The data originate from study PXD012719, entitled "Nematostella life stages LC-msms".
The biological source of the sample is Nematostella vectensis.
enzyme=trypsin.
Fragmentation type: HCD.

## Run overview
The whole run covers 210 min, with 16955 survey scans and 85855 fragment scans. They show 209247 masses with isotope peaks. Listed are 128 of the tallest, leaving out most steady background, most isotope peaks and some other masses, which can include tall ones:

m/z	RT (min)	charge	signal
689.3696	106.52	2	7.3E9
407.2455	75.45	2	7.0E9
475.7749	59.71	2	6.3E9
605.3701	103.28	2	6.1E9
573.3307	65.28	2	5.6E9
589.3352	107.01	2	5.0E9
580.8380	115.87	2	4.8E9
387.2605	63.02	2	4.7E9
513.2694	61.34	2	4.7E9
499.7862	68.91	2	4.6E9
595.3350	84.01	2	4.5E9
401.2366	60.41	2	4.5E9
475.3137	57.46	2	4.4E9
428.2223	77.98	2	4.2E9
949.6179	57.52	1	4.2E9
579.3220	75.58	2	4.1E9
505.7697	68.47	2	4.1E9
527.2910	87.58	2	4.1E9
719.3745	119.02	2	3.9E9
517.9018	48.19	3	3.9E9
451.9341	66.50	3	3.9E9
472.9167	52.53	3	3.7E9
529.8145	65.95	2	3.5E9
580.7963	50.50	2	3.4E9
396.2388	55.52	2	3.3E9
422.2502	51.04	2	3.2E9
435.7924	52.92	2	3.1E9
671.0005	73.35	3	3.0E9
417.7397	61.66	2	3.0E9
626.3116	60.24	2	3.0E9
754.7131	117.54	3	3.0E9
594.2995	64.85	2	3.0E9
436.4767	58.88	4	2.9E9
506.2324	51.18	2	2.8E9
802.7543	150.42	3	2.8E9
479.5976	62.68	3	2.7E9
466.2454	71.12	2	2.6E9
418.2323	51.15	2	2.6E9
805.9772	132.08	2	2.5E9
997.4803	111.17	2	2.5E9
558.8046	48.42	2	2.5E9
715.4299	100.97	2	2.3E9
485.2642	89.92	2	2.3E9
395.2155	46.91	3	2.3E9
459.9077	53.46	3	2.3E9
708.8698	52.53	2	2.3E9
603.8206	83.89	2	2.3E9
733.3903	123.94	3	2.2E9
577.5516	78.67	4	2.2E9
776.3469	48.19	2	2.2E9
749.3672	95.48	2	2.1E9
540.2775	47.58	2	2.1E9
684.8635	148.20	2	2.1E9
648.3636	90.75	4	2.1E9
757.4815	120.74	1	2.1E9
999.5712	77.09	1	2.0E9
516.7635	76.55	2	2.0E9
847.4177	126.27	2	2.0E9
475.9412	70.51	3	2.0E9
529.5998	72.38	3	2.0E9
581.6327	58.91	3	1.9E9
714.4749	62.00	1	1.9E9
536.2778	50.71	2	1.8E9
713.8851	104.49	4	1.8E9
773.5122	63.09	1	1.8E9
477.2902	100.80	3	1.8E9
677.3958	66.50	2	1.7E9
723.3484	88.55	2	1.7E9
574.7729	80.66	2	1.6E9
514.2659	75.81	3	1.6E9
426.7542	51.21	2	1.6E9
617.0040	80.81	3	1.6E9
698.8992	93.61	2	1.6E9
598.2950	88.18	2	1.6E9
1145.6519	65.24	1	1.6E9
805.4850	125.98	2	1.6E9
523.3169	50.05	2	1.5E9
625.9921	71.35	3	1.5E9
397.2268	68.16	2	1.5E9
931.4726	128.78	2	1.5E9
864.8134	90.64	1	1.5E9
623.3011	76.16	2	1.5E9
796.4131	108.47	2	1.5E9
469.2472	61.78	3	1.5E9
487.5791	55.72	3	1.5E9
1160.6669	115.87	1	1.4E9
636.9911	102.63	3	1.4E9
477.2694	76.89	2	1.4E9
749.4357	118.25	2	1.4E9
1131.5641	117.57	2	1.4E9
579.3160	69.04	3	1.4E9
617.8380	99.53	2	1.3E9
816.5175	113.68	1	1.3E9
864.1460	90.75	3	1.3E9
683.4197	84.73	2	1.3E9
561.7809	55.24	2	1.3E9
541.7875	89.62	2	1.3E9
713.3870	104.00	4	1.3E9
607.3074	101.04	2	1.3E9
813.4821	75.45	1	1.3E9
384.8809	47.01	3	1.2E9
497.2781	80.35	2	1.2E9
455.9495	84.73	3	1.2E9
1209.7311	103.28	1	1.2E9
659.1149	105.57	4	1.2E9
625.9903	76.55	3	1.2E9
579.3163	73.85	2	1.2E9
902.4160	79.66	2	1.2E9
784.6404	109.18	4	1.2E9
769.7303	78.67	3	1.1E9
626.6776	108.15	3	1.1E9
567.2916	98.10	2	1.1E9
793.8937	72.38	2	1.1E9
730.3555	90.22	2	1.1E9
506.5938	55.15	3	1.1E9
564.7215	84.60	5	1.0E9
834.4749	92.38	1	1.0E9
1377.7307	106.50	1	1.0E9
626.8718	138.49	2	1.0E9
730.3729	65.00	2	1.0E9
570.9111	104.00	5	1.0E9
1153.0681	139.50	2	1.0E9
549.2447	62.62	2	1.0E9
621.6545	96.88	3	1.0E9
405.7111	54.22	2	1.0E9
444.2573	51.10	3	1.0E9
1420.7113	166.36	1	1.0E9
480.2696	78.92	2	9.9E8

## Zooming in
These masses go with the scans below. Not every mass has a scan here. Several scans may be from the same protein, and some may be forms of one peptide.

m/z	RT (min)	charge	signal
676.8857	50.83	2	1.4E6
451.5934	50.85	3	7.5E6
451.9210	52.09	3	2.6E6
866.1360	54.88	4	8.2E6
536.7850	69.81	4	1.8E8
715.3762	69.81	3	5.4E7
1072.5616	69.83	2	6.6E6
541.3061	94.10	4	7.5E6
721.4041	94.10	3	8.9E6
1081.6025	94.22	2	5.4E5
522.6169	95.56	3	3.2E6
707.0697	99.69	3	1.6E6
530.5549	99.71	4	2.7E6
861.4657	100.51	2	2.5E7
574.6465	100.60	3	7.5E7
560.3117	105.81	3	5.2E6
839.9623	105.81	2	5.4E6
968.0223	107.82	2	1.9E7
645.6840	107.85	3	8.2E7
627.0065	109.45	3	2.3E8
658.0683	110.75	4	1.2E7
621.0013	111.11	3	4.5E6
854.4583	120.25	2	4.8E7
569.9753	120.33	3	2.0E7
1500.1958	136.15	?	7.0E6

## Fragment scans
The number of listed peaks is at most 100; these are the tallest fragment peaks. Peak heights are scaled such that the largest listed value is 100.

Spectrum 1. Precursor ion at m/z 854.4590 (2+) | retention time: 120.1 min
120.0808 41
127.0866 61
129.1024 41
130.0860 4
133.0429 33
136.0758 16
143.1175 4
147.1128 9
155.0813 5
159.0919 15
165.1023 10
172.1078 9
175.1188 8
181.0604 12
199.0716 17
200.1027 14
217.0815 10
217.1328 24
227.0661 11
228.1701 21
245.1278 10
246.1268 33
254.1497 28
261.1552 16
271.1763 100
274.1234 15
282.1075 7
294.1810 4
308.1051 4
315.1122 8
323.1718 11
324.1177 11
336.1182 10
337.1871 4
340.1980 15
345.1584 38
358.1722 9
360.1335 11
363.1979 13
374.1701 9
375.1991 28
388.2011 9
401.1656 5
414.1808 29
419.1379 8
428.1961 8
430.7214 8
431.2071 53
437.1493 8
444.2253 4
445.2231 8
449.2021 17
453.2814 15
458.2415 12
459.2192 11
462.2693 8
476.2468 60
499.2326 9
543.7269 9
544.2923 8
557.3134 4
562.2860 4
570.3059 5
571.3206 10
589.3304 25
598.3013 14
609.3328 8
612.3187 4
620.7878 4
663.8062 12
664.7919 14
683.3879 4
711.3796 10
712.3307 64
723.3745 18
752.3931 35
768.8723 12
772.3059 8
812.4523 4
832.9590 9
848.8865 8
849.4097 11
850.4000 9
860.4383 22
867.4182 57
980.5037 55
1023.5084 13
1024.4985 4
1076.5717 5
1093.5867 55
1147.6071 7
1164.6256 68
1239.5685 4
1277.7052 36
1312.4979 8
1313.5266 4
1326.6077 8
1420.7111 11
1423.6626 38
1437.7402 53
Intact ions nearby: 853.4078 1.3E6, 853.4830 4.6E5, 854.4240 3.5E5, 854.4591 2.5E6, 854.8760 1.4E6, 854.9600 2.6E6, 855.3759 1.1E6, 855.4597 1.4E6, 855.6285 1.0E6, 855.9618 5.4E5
Match: VK(+43.01)C(+57.02)LALLDYLTNNK
Conf.: 0.65
Alternatives: (+43.01)-VKC(+57.02)LALLDYLTNNK 0.25
Protein: Vitellogenin (NEMVEDRAFT_v1g205229, A7S177)
Labelled peaks under the best match: {"271.1763": "b2", "1164.6256": "y10", "476.2468": "y4", "867.4182": "y7", "1093.5867": "y9", "980.5037": "y8", "431.2071": "b3", "1437.7402": "y12", "129.1024": "y1-H2O", "345.1584": "C(+57.02)LA internal", "1277.7052": "y11", "752.3931": "y6", "246.1268": "C(+57.02)L-CO internal", "133.0429": "immonium C(cam)", "414.1808": "b3-NH3", "254.1497": "b2-NH3", "375.1991": "y3", "589.3304": "y5", "136.0758": "immonium Y", "261.1552": "y2", "274.1234": "C(+57.02)L internal", "598.3013": "b5-NH3", "458.2415": "C(+57.02)LAL internal", "1420.7111": "y12-NH3", "459.2192": "y4-NH3", "849.4097": "y7-H2O", "571.3206": "y5-H2O", "711.3796": "b6-NH3", "358.1722": "y3-NH3", "850.4000": "y7-NH3", "147.1128": "y1", "445.2231": "K(+43.01)C(+57.02)L internal", "544.2923": "b4", "1147.6071": "y10-NH3", "1076.5717": "y9-NH3", "130.0860": "y1-NH3"}

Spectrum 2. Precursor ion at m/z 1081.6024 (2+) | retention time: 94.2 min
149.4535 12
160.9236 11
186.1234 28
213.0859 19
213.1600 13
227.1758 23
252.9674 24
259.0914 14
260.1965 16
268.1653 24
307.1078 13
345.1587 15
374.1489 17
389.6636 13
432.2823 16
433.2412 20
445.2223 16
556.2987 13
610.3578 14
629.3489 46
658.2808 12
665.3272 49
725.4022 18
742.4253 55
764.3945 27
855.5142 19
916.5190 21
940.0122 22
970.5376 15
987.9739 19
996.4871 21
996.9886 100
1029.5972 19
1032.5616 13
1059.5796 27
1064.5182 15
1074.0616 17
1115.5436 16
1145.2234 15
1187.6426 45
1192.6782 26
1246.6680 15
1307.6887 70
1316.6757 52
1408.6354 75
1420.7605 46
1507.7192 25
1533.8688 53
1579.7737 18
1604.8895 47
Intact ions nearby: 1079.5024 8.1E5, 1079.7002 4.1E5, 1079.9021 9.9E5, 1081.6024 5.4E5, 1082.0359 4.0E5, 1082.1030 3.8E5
Match: (+57.02)-VKC(+57.02)LALLDYLTNNKAQLK
Conf.: 0.55
Alternatives: VK(+57.02)C(+57.02)LALLDYLTNNKAQLK 0.20
Protein: Vitellogenin (NEMVEDRAFT_v1g205229, A7S177), if the peptide is right
Labelled peaks under the best match: {"1307.6887": "y11", "742.4253": "b6", "1533.8688": "y13", "1604.8895": "y14", "1420.7605": "y12", "629.3489": "b5", "1192.6782": "y10", "268.1653": "b2-NH3", "916.5190": "y8", "1029.5972": "y9", "855.5142": "b7", "725.4022": "b6-NH3", "445.2223": "b3", "260.1965": "y2", "970.5376": "b8", "345.1587": "C(+57.02)LA internal", "1246.6680": "b10"}

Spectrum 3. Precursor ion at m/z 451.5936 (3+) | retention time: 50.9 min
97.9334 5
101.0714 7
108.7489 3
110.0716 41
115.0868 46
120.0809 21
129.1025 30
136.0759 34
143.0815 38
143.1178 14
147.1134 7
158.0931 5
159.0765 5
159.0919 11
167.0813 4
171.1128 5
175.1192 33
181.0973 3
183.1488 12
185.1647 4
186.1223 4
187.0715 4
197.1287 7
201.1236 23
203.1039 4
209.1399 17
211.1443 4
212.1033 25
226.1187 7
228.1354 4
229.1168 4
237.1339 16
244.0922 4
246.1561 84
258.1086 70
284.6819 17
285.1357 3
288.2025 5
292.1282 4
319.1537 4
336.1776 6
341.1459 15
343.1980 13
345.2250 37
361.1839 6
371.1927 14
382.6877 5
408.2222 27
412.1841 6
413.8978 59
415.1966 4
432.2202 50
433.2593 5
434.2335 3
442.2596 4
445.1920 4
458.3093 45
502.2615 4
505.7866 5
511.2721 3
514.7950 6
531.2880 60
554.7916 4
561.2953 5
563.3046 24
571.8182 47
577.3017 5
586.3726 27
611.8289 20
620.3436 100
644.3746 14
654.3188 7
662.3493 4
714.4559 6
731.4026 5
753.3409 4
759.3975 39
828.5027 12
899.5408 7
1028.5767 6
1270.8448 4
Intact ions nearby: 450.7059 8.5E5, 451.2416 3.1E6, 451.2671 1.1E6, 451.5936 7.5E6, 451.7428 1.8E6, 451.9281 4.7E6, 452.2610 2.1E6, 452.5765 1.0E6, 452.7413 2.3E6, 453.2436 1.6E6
Match: IPNEANKQIGLR
Conf.: 0.99
Protein: Vitellogenin (NEMVEDRAFT_v1g205229, A7S177)
Labelled peaks: {"620.3436": "y11^2", "413.8978": "y11^3", "571.8182": "y10^2", "458.3093": "y4", "345.2250": "y3", "175.1192": "y1", "586.3726": "y5", "563.3046": "y10-NH3^2", "611.8289": "y11-NH3^2", "341.1459": "PNE internal", "828.5027": "y7", "183.1488": "a2", "654.3188": "PNEANK internal", "899.5408": "y8", "101.0714": "immonium Q", "514.7950": "y9^2", "1028.5767": "y9", "412.1841": "PNEA internal", "714.4559": "y6", "288.2025": "y2", "158.0931": "y1-NH3", "505.7866": "y9-H2O^2", "211.1443": "b2"}

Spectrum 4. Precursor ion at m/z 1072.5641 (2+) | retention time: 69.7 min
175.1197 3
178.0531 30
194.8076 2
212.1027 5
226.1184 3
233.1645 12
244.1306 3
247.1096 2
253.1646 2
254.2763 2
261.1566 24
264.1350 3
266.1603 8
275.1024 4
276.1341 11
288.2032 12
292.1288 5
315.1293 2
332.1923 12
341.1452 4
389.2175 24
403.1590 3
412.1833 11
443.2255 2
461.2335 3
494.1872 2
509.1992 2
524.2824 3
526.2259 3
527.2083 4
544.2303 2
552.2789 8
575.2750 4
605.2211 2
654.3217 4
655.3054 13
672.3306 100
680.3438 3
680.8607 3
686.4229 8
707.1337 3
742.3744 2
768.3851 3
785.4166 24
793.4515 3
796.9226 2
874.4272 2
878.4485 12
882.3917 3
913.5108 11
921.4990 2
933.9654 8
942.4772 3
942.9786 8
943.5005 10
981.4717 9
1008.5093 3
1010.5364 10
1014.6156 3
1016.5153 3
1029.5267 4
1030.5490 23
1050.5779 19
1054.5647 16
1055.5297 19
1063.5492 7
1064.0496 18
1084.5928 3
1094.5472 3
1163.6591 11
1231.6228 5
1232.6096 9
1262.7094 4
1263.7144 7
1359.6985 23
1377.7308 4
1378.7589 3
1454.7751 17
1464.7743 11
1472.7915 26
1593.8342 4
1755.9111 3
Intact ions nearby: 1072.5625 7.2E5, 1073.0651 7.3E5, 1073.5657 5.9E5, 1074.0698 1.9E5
Match: IFQYQSDVIHKIPNEANK
Conf.: 0.99
Protein: Vitellogenin (NEMVEDRAFT_v1g205229, A7S177)
Labelled peaks: {"672.3306": "y6", "1472.7915": "b12", "389.2175": "b3", "261.1566": "b2", "785.4166": "y7", "1359.6985": "b11", "1050.5779": "y9", "1064.0496": "p-NH3^2", "1454.7751": "b12-H2O", "655.3054": "y6-NH3", "233.1645": "a2", "878.4485": "y15^2", "332.1923": "y3", "1464.7743": "y13", "276.1341": "FQ internal", "913.5108": "y8", "412.1833": "PNEA internal", "1163.6591": "y10", "981.4717": "b8", "266.1603": "HK internal", "933.9654": "b16-NH3^2", "552.2789": "b4", "1063.5492": "p-H2O^2", "1231.6228": "b10", "212.1027": "PN internal", "292.1288": "QY internal", "341.1452": "PNE internal", "654.3217": "y6-H2O", "1377.7308": "y12", "1262.7094": "y11", "575.2750": "y5", "526.2259": "PNEAN internal", "942.4772": "b16^2", "461.2335": "y4", "680.3438": "b5", "1755.9111": "y15", "264.1350": "QY-CO internal", "680.8607": "y12-NH3^2", "524.2824": "a4", "882.3917": "b7", "768.3851": "y7-NH3", "1094.5472": "b9", "244.1306": "y2-NH3", "315.1293": "NEA internal", "494.1872": "YQSD internal", "443.2255": "y4-H2O", "796.9226": "y14^2"}

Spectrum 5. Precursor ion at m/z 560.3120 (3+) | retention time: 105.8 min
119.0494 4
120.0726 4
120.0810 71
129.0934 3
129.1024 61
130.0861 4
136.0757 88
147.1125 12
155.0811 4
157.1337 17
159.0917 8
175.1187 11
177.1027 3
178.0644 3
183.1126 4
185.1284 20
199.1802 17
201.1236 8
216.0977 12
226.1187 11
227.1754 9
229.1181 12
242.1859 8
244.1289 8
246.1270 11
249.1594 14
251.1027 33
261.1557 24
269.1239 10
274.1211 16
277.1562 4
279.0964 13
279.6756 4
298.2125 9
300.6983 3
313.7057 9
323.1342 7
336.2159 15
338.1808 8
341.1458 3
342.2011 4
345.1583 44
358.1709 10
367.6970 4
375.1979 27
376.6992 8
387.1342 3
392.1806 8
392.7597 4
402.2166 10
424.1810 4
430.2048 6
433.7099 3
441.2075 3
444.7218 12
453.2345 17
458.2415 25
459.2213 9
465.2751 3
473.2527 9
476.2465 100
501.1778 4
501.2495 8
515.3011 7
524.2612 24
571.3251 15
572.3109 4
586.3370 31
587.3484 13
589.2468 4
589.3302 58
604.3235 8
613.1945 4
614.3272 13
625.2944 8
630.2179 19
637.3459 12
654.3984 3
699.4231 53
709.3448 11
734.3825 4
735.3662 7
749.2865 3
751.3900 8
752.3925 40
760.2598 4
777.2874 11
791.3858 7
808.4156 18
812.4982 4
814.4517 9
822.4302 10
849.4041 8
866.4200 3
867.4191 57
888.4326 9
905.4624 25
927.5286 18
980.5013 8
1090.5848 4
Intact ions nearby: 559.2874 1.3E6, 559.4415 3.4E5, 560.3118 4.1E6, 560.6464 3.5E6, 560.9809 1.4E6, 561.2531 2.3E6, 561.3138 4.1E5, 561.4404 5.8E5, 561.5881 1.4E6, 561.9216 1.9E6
Match: VK(+14.02)C(+57.02)LALLDYLTNNK
Conf.: 0.90
Protein: Vitellogenin (NEMVEDRAFT_v1g205229, A7S177)
Labelled peaks: {"476.2465": "y4", "136.0757": "immonium Y", "129.1024": "y1-H2O", "589.3302": "y5", "867.4191": "y7", "699.4231": "b6", "345.1583": "C(+57.02)LA internal", "752.3925": "y6", "251.1027": "DY-CO internal", "586.3370": "b5", "375.1979": "y3", "458.2415": "C(+57.02)LAL internal", "261.1557": "y2", "185.1284": "LA internal", "927.5286": "b8", "199.1802": "LL-CO internal", "157.1337": "LA-CO internal", "274.1211": "C(+57.02)L internal", "571.3251": "y5-H2O", "249.1594": "YL-CO internal", "279.0964": "DY internal", "147.1125": "y1", "216.0977": "TN internal", "229.1181": "LD internal", "246.1270": "C(+57.02)L-CO internal", "358.1709": "y3-NH3", "402.2166": "b3", "459.2213": "y4-NH3", "227.1754": "LL internal", "298.2125": "LAL internal", "242.1859": "b2", "849.4041": "y7-H2O", "392.1806": "LDY internal", "980.5013": "y8", "201.1236": "LD-CO internal", "244.1289": "y2-NH3", "376.6992": "y6^2", "515.3011": "b4", "735.3662": "y6-NH3", "130.0861": "y1-NH3", "734.3825": "y6-H2O", "342.2011": "LLD internal", "1090.5848": "b9", "277.1562": "YL internal", "812.4982": "b7", "367.6970": "y6-H2O^2"}

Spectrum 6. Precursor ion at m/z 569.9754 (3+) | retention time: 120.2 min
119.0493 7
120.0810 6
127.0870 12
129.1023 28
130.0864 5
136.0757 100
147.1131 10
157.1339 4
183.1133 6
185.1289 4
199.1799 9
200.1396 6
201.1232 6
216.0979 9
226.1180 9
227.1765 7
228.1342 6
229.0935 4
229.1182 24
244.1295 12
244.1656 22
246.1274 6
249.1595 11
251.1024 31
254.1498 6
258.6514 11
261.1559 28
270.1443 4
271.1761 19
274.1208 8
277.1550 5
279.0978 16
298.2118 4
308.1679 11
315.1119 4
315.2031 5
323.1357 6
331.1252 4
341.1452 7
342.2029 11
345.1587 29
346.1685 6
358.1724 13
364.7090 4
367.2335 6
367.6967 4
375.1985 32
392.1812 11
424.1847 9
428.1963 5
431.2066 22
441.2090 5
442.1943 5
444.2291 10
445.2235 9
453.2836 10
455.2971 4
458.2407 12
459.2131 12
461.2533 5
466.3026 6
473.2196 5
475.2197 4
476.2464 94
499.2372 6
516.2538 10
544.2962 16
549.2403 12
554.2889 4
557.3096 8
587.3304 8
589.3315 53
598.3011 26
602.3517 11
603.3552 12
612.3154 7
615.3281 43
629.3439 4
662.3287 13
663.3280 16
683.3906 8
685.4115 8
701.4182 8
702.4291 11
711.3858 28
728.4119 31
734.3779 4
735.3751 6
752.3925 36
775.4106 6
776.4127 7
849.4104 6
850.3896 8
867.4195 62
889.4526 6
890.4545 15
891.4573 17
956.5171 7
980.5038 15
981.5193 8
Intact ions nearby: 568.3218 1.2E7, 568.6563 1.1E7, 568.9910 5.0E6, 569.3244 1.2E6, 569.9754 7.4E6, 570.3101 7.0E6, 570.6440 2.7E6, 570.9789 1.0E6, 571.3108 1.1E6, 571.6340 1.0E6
Compared with scan 5, this peptide measures about 28.99 Da heavier. Shared peaks include that scan's y1, y2, y3, y4, y5, y6, y7 and y8. Shifted by that mass: that scan's b2 to 271.1761, b3 to 431.2066, b4 to 544.2962, b5 to 615.3281, b6 to 728.4119.
Match: (+43.01)-VKC(+57.02)LALLDYLTNNK
Conf.: 0.85
Protein: Vitellogenin (NEMVEDRAFT_v1g205229, A7S177)
Labelled peaks: {"136.0757": "immonium Y", "476.2464": "y4", "867.4195": "y7", "589.3315": "y5", "615.3281": "b5", "752.3925": "y6", "375.1985": "y3", "728.4119": "b6", "251.1024": "DY-CO internal", "345.1587": "C(+57.02)LA internal", "261.1559": "y2", "129.1023": "y1-H2O", "711.3858": "b6-NH3", "598.3011": "b5-NH3", "229.1182": "LD internal", "431.2066": "b3", "271.1761": "b2", "279.0978": "DY internal", "544.2962": "b4", "980.5038": "y8", "358.1724": "y3-NH3", "458.2407": "C(+57.02)LAL internal", "244.1295": "y2-NH3", "127.0870": "b2-H2O^2", "308.1679": "b5^2", "249.1595": "YL-CO internal", "342.2029": "LLD internal", "392.1812": "LDY internal", "147.1131": "y1", "216.0979": "TN internal", "199.1799": "LL-CO internal", "587.3304": "a5", "274.1208": "C(+57.02)L internal", "850.3896": "y7-NH3", "956.5171": "b8", "227.1765": "LL internal", "201.1232": "LD-CO internal", "849.4104": "y7-H2O", "246.1274": "C(+57.02)L-CO internal", "254.1498": "b2-NH3", "277.1550": "YL internal", "130.0864": "y1-NH3", "734.3779": "y6-H2O", "185.1289": "LA internal", "364.7090": "b6^2", "157.1339": "LA-CO internal", "229.0935": "NN internal", "367.6967": "y6-H2O^2", "298.2118": "LAL internal"}

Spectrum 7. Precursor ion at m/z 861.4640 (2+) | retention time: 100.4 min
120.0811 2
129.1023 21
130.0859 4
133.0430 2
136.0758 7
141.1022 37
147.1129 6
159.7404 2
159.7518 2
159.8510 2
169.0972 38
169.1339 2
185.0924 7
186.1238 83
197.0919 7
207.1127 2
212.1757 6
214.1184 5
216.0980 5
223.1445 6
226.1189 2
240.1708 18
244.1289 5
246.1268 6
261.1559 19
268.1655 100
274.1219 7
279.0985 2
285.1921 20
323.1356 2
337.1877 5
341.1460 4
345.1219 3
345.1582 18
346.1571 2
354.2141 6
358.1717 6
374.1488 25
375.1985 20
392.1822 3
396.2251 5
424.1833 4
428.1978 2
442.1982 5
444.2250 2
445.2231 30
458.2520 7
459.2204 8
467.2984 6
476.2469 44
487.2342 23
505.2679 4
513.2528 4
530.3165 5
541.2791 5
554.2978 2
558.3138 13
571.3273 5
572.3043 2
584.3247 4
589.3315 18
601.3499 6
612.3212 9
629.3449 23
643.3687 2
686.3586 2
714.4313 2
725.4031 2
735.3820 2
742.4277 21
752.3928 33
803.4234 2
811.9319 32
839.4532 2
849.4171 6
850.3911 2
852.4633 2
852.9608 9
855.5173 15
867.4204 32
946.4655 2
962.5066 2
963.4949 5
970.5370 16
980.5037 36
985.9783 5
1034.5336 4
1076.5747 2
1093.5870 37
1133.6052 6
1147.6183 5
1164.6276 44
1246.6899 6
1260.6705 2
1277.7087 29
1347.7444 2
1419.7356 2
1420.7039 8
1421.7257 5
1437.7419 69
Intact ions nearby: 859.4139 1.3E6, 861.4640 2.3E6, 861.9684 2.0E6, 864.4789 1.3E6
Against scan 6, this peptide measures about 14.01 Da heavier. Recurring here: scan 6's y1, y2, y3, y4, y5, y6, y7 and y8. Moved by the same mass: scan 6's b2 to 285.1921, b3 to 445.2231, b5 to 629.3449, b6 to 742.4277, b8 to 970.5370.
Match: VK(+57.02)C(+57.02)LALLDYLTNNK
Conf.: 0.75
Protein: Vitellogenin (NEMVEDRAFT_v1g205229, A7S177), if the peptide is right
Labelled peaks: {"268.1655": "b2-NH3", "1437.7419": "y12", "476.2469": "y4", "1164.6276": "y10", "1093.5870": "y9", "980.5037": "y8", "752.3928": "y6", "867.4204": "y7", "811.9319": "y13^2", "445.2231": "b3", "1277.7087": "y11", "629.3449": "b5", "742.4277": "b6", "129.1023": "y1-H2O", "285.1921": "b2", "375.1985": "y3", "261.1559": "y2", "589.3315": "y5", "345.1582": "C(+57.02)LA internal", "970.5370": "b8", "855.5173": "b7", "612.3212": "b5-NH3", "852.9608": "p-NH3^2", "459.2204": "y4-NH3", "1420.7039": "y12-NH3", "136.0758": "immonium Y", "274.1219": "C(+57.02)L internal", "147.1129": "y1", "849.4171": "y7-H2O", "601.3499": "a5", "1133.6052": "b9", "246.1268": "C(+57.02)L-CO internal", "358.1717": "y3-NH3", "1246.6899": "b10", "244.1289": "y2-NH3", "541.2791": "b4-NH3", "216.0980": "TN internal", "130.0859": "y1-NH3", "505.2679": "LLDY internal", "392.1822": "LDY internal", "852.4633": "p-H2O^2", "428.1978": "b3-NH3", "1419.7356": "y12-H2O", "725.4031": "b6-NH3", "714.4313": "a6", "850.3911": "y7-NH3", "346.1571": "K(+57.02)C(+57.02) internal", "1347.7444": "b11", "133.0430": "immonium C(cam)", "279.0985": "DY internal", "803.4234": "y13-NH3^2", "572.3043": "y5-NH3"}

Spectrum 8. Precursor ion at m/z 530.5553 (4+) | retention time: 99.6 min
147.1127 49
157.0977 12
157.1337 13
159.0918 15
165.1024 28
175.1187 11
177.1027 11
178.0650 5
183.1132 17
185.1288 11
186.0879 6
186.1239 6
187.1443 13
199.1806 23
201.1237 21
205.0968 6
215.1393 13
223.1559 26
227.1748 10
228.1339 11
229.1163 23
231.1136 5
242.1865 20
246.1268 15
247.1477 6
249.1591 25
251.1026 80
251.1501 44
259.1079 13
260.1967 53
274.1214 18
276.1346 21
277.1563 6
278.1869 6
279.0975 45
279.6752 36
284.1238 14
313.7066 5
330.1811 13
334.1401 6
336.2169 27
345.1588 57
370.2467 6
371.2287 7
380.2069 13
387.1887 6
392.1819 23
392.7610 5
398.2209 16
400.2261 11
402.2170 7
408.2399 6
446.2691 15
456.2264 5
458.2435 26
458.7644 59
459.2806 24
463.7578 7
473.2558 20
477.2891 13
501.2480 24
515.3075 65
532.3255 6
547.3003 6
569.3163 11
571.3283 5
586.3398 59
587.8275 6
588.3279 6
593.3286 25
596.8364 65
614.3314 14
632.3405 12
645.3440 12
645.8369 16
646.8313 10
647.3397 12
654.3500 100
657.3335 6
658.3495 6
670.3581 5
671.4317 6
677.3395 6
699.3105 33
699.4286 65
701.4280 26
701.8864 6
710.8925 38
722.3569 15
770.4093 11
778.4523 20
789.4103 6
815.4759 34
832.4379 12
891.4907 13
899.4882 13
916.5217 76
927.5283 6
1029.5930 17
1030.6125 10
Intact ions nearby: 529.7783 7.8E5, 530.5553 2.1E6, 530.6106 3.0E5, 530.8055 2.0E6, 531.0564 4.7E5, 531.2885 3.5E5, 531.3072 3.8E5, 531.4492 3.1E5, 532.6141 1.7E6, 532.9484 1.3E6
Relative to scan 5, this peptide measures about 440.28 Da heavier. Recurring here: that scan's b2, b3, b5, b6, b8 and y1. Moved by the same mass, divided by the ion's charge: that scan's y2 to 701.4280 (y6 here), y3 to 815.4759 (y7 here), y4 to 916.5217 (y8 here), y5 to 1029.5930 (y9 here), y6^2 to 596.8364 (y10^2 here).
Match: VK(+14.02)C(+57.02)LALLDYLTNNKAQLK
Conf.: 0.85
Protein: Vitellogenin (NEMVEDRAFT_v1g205229, A7S177)
Labelled peaks: {"654.3500": "y11^2", "251.1026": "DY-CO internal", "916.5217": "y8", "596.8364": "y10^2", "699.4286": "b6", "586.3398": "b5", "458.7644": "y8^2", "345.1588": "C(+57.02)LA internal", "260.1967": "y2", "147.1127": "y1", "279.0975": "DY internal", "710.8925": "y12^2", "815.4759": "y7", "458.2435": "C(+57.02)LAL internal", "701.4280": "y6", "249.1591": "YL-CO internal", "199.1806": "LL-CO internal", "229.1163": "LD internal", "392.1819": "LDY internal", "201.1237": "LD-CO internal", "242.1865": "b2", "274.1214": "C(+57.02)L internal", "1029.5930": "y9", "645.8369": "y11-NH3^2", "246.1268": "C(+57.02)L-CO internal", "157.1337": "LA-CO internal", "215.1393": "LT internal", "187.1443": "LT-CO internal", "899.4882": "y8-NH3", "645.3440": "y11-H2O^2", "185.1288": "LA internal", "569.3163": "b5-NH3", "227.1748": "LL internal", "402.2170": "b3", "371.2287": "y3-NH3", "671.4317": "a6", "588.3279": "y10-NH3^2", "408.2399": "y7^2", "927.5283": "b8", "277.1563": "YL internal", "370.2467": "y3-H2O", "701.8864": "y12-H2O^2", "587.8275": "y10-H2O^2"}

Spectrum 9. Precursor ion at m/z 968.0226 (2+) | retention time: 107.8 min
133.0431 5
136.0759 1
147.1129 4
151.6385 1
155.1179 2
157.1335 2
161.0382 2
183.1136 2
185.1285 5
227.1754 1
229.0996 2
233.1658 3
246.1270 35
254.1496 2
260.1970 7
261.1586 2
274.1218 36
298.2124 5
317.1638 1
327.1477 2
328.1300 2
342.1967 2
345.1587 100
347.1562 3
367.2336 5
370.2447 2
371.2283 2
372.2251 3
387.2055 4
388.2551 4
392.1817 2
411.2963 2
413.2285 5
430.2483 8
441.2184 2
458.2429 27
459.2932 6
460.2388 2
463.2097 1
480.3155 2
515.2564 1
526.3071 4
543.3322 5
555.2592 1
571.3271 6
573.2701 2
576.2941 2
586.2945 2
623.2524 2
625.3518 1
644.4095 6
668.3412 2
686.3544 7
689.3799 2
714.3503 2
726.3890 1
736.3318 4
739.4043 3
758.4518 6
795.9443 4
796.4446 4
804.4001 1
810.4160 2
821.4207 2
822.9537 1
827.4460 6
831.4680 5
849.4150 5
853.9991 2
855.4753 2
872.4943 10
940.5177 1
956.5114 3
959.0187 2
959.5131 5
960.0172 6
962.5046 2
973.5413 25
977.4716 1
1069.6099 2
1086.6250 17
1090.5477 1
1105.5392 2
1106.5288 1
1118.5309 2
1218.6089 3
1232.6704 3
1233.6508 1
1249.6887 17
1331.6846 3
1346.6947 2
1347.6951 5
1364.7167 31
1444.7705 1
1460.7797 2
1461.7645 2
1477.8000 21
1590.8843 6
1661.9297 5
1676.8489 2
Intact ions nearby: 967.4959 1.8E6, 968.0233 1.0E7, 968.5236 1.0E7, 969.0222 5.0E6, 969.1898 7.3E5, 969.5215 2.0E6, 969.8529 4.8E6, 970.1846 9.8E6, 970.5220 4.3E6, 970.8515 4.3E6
Match: C(+57.02)LALLDYLTNNK(+57.02)AQLK
Conf.: 0.90
Protein: Vitellogenin (NEMVEDRAFT_v1g205229, A7S177)
Labelled peaks: {"345.1587": "b3", "274.1218": "b2", "246.1270": "a2", "1364.7167": "y11", "458.2429": "b4", "973.5413": "y8", "1477.8000": "y12", "1086.6250": "y9", "1249.6887": "y10", "872.4943": "y7", "430.2483": "a4", "686.3544": "b6", "260.1970": "y2", "571.3271": "b5", "758.4518": "y6", "459.2932": "y4", "1590.8843": "y13", "960.0172": "p-NH3^2 isotope", "644.4095": "y5", "849.4150": "b7", "185.1285": "LA internal", "1347.6951": "y11-NH3", "831.4680": "y14^2", "1661.9297": "y14", "133.0431": "a1", "543.3322": "a5", "959.5131": "p-NH3^2", "298.2124": "LAL internal", "796.4446": "y13^2 isotope", "147.1129": "y1", "388.2551": "y3", "795.9443": "y13^2", "956.5114": "y8-NH3", "739.4043": "y12^2", "1232.6704": "y10-NH3", "370.2447": "y3-H2O", "371.2283": "y3-NH3", "1460.7797": "y12-NH3", "327.1477": "b3-H2O", "959.0187": "p-H2O^2", "668.3412": "b6-H2O", "962.5046": "b8", "1346.6947": "y11-H2O", "855.4753": "y7-NH3", "392.1817": "LDY internal", "411.2963": "LALL internal", "157.1335": "LA-CO internal", "821.4207": "a7", "317.1638": "a3", "515.2564": "TNNK(+57.02) internal", "227.1754": "LL internal", "625.3518": "y10^2", "136.0759": "immonium Y", "822.9537": "y14-NH3^2"}

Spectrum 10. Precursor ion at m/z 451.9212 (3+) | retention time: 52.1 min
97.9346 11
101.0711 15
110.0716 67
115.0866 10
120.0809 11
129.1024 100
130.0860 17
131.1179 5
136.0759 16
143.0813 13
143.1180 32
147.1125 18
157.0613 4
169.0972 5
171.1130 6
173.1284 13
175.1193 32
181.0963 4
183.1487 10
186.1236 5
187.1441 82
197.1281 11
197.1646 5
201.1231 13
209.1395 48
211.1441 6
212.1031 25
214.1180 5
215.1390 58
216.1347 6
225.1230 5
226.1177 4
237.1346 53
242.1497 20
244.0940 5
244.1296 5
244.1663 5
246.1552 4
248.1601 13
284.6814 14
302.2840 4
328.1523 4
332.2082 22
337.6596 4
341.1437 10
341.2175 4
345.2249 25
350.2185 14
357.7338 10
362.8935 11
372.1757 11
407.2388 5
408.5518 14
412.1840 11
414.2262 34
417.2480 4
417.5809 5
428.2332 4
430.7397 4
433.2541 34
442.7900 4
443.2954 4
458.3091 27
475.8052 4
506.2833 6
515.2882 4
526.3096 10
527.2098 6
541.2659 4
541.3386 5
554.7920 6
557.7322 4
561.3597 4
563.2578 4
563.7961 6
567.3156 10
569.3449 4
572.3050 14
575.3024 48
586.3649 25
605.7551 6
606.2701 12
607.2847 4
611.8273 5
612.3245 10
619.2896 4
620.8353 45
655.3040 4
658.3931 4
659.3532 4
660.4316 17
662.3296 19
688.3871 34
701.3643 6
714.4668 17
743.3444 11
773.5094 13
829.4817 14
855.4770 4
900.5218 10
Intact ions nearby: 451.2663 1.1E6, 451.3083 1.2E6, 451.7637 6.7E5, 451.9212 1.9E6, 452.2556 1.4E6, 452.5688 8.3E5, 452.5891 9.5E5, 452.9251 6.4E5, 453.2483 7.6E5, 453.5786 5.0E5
Relative to scan 3, this peptide measures about 0.98 Da heavier. Recurring here: scan 3's b2, y1, y3, y4, y5 and y6. Moved by the same mass, divided by the ion's charge: scan 3's y7 to 829.4817, y8 to 900.5218, y9^2 to 515.2882, y10^2 to 572.3050, y11^2 to 620.8353.
Match: IPNEAN(+0.98)KQIGLR
Conf.: 0.99
Protein: Vitellogenin (NEMVEDRAFT_v1g205229, A7S177)
Labelled peaks: {"620.8353": "y11^2", "414.2262": "y11^3", "175.1193": "y1", "458.3091": "y4", "345.2249": "y3", "586.3649": "y5", "714.4668": "y6", "101.0711": "immonium Q", "572.3050": "y10^2", "829.4817": "y7", "183.1487": "a2", "357.7338": "y6^2", "612.3245": "y11-NH3^2", "900.5218": "y8", "506.2833": "y9-H2O^2", "563.7961": "y10-NH3^2", "211.1441": "b2", "611.8273": "y11-H2O^2", "515.2882": "y9^2", "569.3449": "y5-NH3"}

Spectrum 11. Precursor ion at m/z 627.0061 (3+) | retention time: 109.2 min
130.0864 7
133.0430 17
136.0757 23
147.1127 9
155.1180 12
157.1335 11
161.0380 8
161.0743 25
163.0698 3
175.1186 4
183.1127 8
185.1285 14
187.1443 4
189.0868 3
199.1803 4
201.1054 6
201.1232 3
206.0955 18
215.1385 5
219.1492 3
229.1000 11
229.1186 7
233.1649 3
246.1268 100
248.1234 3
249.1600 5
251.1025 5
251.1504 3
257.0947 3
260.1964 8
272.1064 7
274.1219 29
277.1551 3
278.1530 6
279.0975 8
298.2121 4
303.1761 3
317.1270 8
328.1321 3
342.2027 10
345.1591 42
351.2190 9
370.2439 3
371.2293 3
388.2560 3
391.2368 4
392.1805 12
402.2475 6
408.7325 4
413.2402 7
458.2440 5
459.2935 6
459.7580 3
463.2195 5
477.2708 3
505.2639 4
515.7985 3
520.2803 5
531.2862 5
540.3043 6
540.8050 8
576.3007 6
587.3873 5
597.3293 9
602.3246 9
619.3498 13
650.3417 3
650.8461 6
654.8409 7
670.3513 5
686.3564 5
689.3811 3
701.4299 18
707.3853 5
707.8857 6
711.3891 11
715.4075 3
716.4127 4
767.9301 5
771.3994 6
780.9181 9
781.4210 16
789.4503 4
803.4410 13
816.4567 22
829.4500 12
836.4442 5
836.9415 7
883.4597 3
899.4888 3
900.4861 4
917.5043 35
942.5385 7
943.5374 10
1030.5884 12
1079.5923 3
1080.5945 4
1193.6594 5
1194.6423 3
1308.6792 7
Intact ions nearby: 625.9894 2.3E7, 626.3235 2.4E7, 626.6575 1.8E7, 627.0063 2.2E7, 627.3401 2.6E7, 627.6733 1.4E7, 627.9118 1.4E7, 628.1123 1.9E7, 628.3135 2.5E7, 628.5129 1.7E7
Relative to scan 9, this peptide measures about 56.03 Da lighter. Shared peaks include that scan's b2, b3, b4, b6, y1, y2, y3 and y4. Shifted by that mass, divided by the ion's charge: that scan's y7 to 816.4567, y8 to 917.5043, y9 to 1030.5884, y10 to 1193.6594, y10^2 to 597.3293.
Match: C(+57.02)LALLDYLTN(+0.98)NKAQLK
Conf.: 0.98
Protein: Vitellogenin (NEMVEDRAFT_v1g205229, A7S177)
Labelled peaks: {"246.1268": "a2", "345.1591": "b3", "917.5043": "y8", "274.1219": "b2", "136.0757": "immonium Y", "816.4567": "y7", "701.4299": "y6", "133.0430": "a1", "185.1285": "LA internal", "803.4410": "y14^2", "392.1805": "LDY internal", "1030.5884": "y9", "157.1335": "LA-CO internal", "711.3891": "y12^2", "342.2027": "LLD internal", "597.3293": "y10^2", "147.1127": "y1", "351.2190": "y6^2", "260.1964": "y2", "279.0975": "DY internal", "229.1186": "LD internal", "654.8409": "y11^2", "130.0864": "y1-NH3", "413.2402": "ALLD internal", "1308.6792": "y11", "459.2935": "y4", "1193.6594": "y10", "251.1025": "DY-CO internal", "767.9301": "y13^2", "249.1600": "YL-CO internal", "215.1385": "LT internal", "686.3564": "b6", "587.3873": "y5", "458.2440": "b4", "900.4861": "y8-NH3", "408.7325": "y7^2", "298.2121": "LAL internal", "187.1443": "LT-CO internal", "505.2639": "LLDY internal", "388.2560": "y3", "277.1551": "YL internal", "371.2293": "y3-NH3", "899.4888": "y8-H2O", "515.7985": "y9^2", "201.1232": "LD-CO internal", "370.2439": "y3-H2O"}

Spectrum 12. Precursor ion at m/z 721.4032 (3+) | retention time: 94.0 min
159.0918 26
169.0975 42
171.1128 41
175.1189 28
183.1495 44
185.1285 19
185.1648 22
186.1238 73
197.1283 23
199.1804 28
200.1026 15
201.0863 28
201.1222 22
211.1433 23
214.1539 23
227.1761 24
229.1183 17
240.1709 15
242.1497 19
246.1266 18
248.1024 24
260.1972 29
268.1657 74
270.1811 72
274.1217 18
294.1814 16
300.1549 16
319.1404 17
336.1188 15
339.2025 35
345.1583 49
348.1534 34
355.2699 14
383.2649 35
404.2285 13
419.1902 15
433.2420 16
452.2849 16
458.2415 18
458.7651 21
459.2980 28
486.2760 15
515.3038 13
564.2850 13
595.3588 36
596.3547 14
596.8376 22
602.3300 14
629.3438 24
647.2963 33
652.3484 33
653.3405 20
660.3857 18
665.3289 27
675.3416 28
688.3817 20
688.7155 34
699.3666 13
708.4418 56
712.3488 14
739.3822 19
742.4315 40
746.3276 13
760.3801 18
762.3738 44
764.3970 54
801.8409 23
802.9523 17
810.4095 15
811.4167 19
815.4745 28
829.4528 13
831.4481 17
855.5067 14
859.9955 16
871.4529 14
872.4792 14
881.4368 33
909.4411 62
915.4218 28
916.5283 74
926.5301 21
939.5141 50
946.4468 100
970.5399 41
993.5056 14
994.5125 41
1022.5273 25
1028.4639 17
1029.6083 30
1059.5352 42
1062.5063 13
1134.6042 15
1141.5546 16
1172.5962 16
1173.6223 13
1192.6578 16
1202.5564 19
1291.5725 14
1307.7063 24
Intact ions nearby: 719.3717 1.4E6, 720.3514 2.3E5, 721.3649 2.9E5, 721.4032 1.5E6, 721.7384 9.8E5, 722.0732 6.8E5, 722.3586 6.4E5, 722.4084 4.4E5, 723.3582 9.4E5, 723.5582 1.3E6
Compared with scan 8, the neutral mass is about 43.00 Da heavier. The peaks in common include that scan's y2, y7, y8, y8^2, y9 and y10^2. Shifted by that mass: that scan's b5 to 629.3438, b6 to 742.4315, b8 to 970.5399.
Match: VK(+57.02)C(+57.02)LALLDYLTNNKAQLK
Conf.: 0.65
Alternatives: (+57.02)-VKC(+57.02)LALLDYLTNNKAQLK 0.05
Protein: Vitellogenin (NEMVEDRAFT_v1g205229, A7S177), if the peptide is right
Labelled peaks under the best match: {"268.1657": "b2-NH3", "916.5283": "y8", "939.5141": "y16^2", "345.1583": "C(+57.02)LA internal", "970.5399": "b8", "742.4315": "b6", "688.7155": "y17^3 isotope", "1029.6083": "y9", "260.1972": "y2", "815.4745": "y7", "459.2980": "y4", "629.3438": "b5", "1307.7063": "y11", "596.8376": "y10^2", "458.7651": "y8^2", "688.3817": "y17^3", "458.2415": "C(+57.02)LAL internal", "802.9523": "y14^2", "1192.6578": "y10", "855.5067": "b7", "515.3038": "y9^2"}

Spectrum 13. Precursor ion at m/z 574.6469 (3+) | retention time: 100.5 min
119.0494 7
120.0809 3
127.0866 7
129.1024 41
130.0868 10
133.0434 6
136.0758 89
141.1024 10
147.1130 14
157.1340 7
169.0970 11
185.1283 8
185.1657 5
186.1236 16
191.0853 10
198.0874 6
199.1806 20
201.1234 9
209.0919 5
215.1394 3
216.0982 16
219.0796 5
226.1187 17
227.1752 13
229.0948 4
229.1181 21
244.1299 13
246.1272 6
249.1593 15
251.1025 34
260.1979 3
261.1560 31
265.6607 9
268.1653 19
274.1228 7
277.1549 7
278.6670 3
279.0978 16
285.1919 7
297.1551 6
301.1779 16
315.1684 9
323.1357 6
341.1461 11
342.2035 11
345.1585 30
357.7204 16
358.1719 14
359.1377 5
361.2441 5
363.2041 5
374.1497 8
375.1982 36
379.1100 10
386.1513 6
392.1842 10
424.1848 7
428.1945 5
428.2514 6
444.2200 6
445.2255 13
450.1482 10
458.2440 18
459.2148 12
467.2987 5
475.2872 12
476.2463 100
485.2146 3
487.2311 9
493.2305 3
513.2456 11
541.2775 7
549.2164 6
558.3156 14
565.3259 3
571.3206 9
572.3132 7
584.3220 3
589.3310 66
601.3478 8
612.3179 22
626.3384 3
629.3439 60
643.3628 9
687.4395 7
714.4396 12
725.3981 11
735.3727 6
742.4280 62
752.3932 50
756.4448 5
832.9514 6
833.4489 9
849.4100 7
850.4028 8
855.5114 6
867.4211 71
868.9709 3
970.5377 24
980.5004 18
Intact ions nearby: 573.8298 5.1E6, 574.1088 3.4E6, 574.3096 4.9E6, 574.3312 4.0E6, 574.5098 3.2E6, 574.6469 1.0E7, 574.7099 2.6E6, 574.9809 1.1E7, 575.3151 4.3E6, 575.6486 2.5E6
Match: (+57.02)-VKC(+57.02)LALLDYLTNNK
Conf.: 0.40
Alternatives: VK(+57.02)C(+57.02)LALLDYLTNNK 0.30
Protein: Vitellogenin (NEMVEDRAFT_v1g205229, A7S177), if the peptide is right
Labelled peaks under the best match: {"476.2463": "y4", "136.0758": "immonium Y", "867.4211": "y7", "589.3310": "y5", "742.4280": "b6", "629.3439": "b5", "752.3932": "y6", "129.1024": "a1", "375.1982": "y3", "251.1025": "DY-CO internal", "261.1560": "y2", "345.1585": "C(+57.02)LA internal", "970.5377": "b8", "612.3179": "b5-NH3", "229.1181": "LD internal", "199.1806": "LL-CO internal", "268.1653": "b2-NH3", "980.5004": "y8", "458.2440": "C(+57.02)LAL internal", "279.0978": "DY internal", "216.0982": "TN internal", "249.1593": "YL-CO internal", "358.1719": "y3-NH3", "147.1130": "y1", "227.1752": "LL internal", "445.2255": "b3", "244.1299": "y2-NH3", "459.2148": "y4-NH3", "725.3981": "b6-NH3", "342.2035": "LLD internal", "130.0868": "y1-NH3", "392.1842": "LDY internal", "571.3206": "y5-H2O", "201.1234": "LD-CO internal", "185.1283": "LA internal", "601.3478": "a5", "849.4100": "y7-H2O", "285.1919": "b2", "157.1340": "LA-CO internal", "277.1549": "YL internal", "541.2775": "b4-NH3", "274.1228": "C(+57.02)L internal", "246.1272": "C(+57.02)L-CO internal", "735.3727": "y6-NH3", "855.5114": "b7", "198.0874": "TN-H2O internal", "133.0434": "immonium C(cam)", "363.2041": "b6-NH3^2", "428.1945": "b3-NH3", "229.0948": "NN internal", "493.2305": "DYLT internal", "215.1394": "LT internal"}

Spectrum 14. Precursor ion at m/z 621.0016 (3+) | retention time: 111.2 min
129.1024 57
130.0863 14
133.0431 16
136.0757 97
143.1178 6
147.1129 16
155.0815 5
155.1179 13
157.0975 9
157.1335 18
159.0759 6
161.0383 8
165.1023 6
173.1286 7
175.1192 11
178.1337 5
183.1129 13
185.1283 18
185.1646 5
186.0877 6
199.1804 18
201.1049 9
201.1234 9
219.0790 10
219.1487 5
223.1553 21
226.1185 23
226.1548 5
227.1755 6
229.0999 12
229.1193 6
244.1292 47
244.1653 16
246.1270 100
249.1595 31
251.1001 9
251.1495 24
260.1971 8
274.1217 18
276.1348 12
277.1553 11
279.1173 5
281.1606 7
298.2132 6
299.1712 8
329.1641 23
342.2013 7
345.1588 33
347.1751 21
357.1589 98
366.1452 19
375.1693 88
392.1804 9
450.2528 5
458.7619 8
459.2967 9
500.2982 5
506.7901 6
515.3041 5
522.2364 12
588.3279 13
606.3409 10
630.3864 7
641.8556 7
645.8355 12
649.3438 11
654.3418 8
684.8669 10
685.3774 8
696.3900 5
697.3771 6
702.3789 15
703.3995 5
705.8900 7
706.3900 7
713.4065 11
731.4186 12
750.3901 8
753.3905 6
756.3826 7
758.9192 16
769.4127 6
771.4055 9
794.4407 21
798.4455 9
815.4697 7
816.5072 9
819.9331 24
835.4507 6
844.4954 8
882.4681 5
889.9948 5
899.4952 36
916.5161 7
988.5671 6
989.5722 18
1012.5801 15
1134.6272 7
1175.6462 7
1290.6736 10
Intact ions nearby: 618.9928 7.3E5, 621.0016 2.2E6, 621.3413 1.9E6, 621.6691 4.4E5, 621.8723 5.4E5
Match: unknown

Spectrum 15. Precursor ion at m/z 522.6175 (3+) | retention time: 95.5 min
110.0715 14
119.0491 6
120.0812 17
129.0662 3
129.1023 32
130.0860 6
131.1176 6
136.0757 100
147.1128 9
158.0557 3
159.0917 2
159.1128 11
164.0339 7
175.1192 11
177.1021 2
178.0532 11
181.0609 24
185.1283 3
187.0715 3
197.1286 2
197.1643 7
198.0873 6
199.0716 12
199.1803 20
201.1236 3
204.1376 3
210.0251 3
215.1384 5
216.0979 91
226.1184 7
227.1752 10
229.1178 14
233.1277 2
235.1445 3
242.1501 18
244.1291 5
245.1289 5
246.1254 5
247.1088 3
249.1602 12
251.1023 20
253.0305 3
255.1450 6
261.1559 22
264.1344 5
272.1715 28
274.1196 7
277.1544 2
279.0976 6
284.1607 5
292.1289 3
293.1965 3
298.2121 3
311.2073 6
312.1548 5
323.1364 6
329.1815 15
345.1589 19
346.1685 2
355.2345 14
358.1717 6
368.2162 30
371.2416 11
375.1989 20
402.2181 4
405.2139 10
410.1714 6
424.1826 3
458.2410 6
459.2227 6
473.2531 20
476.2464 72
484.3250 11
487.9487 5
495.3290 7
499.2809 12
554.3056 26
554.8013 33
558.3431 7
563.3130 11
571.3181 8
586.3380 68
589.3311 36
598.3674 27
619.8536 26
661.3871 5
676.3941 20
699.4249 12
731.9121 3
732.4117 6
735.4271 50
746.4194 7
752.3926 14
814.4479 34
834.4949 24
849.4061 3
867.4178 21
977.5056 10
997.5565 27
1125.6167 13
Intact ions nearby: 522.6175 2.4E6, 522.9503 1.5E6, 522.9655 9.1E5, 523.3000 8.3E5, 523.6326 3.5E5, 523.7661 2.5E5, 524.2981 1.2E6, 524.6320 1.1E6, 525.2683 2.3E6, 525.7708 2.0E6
Relative to scan 5, the neutral mass is about 113.08 Da lighter. Recurring here: that scan's y1, y2, y3, y4, y5, y6 and y7. Moved by the same mass: that scan's b4 to 402.2181 (b3 here), b5 to 473.2531 (b4 here), b6 to 586.3380 (b5 here), b7 to 699.4249 (b6 here), b8 to 814.4479 (b7 here).
Match: KC(+57.02)LALLDYLTNNK
Conf.: 0.99
Protein: Vitellogenin (NEMVEDRAFT_v1g205229, A7S177)
Labelled peaks: {"136.0757": "immonium Y", "476.2464": "y4", "586.3380": "b5", "589.3311": "y5", "814.4479": "b7", "129.1023": "y1-H2O", "261.1559": "y2", "867.4178": "y7", "473.2531": "b4", "375.1989": "y3", "345.1589": "C(+57.02)LA internal", "329.1815": "LTN internal", "752.3926": "y6", "699.4249": "b6", "977.5056": "b8", "147.1128": "y1", "571.3181": "y5-H2O", "558.3431": "a5", "358.1717": "y3-NH3", "130.0860": "y1-NH3", "458.2410": "C(+57.02)LAL internal", "459.2227": "y4-NH3", "244.1291": "y2-NH3", "402.2181": "b3", "849.4061": "y7-H2O", "298.2121": "LAL internal"}

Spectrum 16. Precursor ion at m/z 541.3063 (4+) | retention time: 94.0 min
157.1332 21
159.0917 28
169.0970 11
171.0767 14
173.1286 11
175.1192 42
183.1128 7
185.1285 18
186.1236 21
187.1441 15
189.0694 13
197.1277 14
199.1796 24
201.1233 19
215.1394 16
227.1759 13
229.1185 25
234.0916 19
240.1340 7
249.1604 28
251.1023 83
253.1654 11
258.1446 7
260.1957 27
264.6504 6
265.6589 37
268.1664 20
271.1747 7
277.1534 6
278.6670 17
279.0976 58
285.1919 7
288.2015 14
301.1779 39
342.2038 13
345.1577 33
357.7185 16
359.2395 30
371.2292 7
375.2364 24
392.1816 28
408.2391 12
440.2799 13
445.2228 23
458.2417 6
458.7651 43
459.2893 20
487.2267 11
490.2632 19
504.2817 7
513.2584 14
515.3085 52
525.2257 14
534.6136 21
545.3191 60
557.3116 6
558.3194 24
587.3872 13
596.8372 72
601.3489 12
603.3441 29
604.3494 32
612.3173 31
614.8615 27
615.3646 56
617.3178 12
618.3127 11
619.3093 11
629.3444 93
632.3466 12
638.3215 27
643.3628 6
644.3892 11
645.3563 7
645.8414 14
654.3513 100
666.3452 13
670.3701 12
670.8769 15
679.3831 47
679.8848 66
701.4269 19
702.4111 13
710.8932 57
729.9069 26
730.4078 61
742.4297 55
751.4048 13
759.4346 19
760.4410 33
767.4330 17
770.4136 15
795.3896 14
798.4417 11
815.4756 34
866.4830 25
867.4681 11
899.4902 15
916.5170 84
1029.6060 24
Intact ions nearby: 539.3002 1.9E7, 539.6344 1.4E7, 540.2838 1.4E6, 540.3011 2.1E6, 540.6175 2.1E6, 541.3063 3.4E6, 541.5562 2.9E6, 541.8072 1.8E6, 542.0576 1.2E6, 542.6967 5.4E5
Match: VK(+57.02)C(+57.02)LALLDYLTNNKAQLK
Conf.: 0.40
Alternatives: (+57.02)-VKC(+57.02)LALLDYLTNNKAQLK 0.35
Protein: Vitellogenin (NEMVEDRAFT_v1g205229, A7S177), if the peptide is right
Labelled peaks under the best match: {"654.3513": "y11^2", "629.3444": "b5", "916.5170": "y8", "596.8372": "y10^2", "710.8932": "y12^2", "742.4297": "b6", "515.3085": "y9^2", "458.7651": "y8^2", "815.4756": "y7", "345.1577": "C(+57.02)LA internal", "612.3173": "b5-NH3", "392.1816": "LDY internal", "260.1957": "y2", "1029.6060": "y9", "445.2228": "b3", "268.1664": "b2-NH3", "459.2893": "y4", "701.4269": "y6", "767.4330": "y13^2", "899.4902": "y8-NH3", "645.8414": "y11-NH3^2", "342.2038": "LLD internal", "587.3872": "y5", "408.2391": "y7^2", "601.3489": "a5", "798.4417": "y7-NH3", "645.3563": "y11-H2O^2", "371.2292": "y3-NH3", "285.1919": "b2", "458.2417": "C(+57.02)LAL internal"}

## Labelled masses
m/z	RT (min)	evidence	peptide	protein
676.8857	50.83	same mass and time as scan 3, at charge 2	IPNEANKQIGLR	Vitellogenin (A7S177)
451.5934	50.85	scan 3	IPNEANKQIGLR	Vitellogenin (A7S177)
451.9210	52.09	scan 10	IPNEAN(+0.98)KQIGLR	Vitellogenin (A7S177)
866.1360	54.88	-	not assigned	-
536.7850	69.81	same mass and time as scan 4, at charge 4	IFQYQSDVIHKIPNEANK	Vitellogenin (A7S177)
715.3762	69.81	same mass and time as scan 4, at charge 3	IFQYQSDVIHKIPNEANK	Vitellogenin (A7S177)
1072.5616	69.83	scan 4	IFQYQSDVIHKIPNEANK	Vitellogenin (A7S177)
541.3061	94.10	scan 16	VK(+57.02)C(+57.02)LALLDYLTNNKAQLK (only a guess)	Vitellogenin (A7S177), if the peptide is right
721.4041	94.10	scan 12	VK(+57.02)C(+57.02)LALLDYLTNNKAQLK (uncertain)	Vitellogenin (A7S177), if the peptide is right
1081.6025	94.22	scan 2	(+57.02)-VKC(+57.02)LALLDYLTNNKAQLK (uncertain)	Vitellogenin (A7S177), if the peptide is right
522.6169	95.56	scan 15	KC(+57.02)LALLDYLTNNK	Vitellogenin (A7S177)
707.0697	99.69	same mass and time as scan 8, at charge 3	VK(+14.02)C(+57.02)LALLDYLTNNKAQLK	Vitellogenin (A7S177)
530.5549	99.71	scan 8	VK(+14.02)C(+57.02)LALLDYLTNNKAQLK	Vitellogenin (A7S177)
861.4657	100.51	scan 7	VK(+57.02)C(+57.02)LALLDYLTNNK (uncertain)	Vitellogenin (A7S177), if the peptide is right
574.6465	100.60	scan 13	(+57.02)-VKC(+57.02)LALLDYLTNNK (only a guess)	Vitellogenin (A7S177), if the peptide is right
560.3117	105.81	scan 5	VK(+14.02)C(+57.02)LALLDYLTNNK	Vitellogenin (A7S177)
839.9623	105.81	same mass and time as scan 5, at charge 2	VK(+14.02)C(+57.02)LALLDYLTNNK	Vitellogenin (A7S177)
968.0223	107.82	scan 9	C(+57.02)LALLDYLTNNK(+57.02)AQLK	Vitellogenin (A7S177)
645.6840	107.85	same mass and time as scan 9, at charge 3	C(+57.02)LALLDYLTNNK(+57.02)AQLK	Vitellogenin (A7S177)
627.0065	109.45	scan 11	C(+57.02)LALLDYLTN(+0.98)NKAQLK	Vitellogenin (A7S177)
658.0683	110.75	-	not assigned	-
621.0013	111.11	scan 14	not assigned	-
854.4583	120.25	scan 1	VK(+43.01)C(+57.02)LALLDYLTNNK (site uncertain)	Vitellogenin (A7S177)
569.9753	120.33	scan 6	(+43.01)-VKC(+57.02)LALLDYLTNNK	Vitellogenin (A7S177)
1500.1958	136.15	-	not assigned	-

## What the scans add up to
- Scans 1, 3, 4, 5, 6, 8, 9, 10, 11 and 15: 6 peptides of Vitellogenin (NEMVEDRAFT_v1g205229, A7S177). These scans cover residues 23-63 of its 1488 residues. Scans 2, 7, 12, 13 and 16 may belong here too.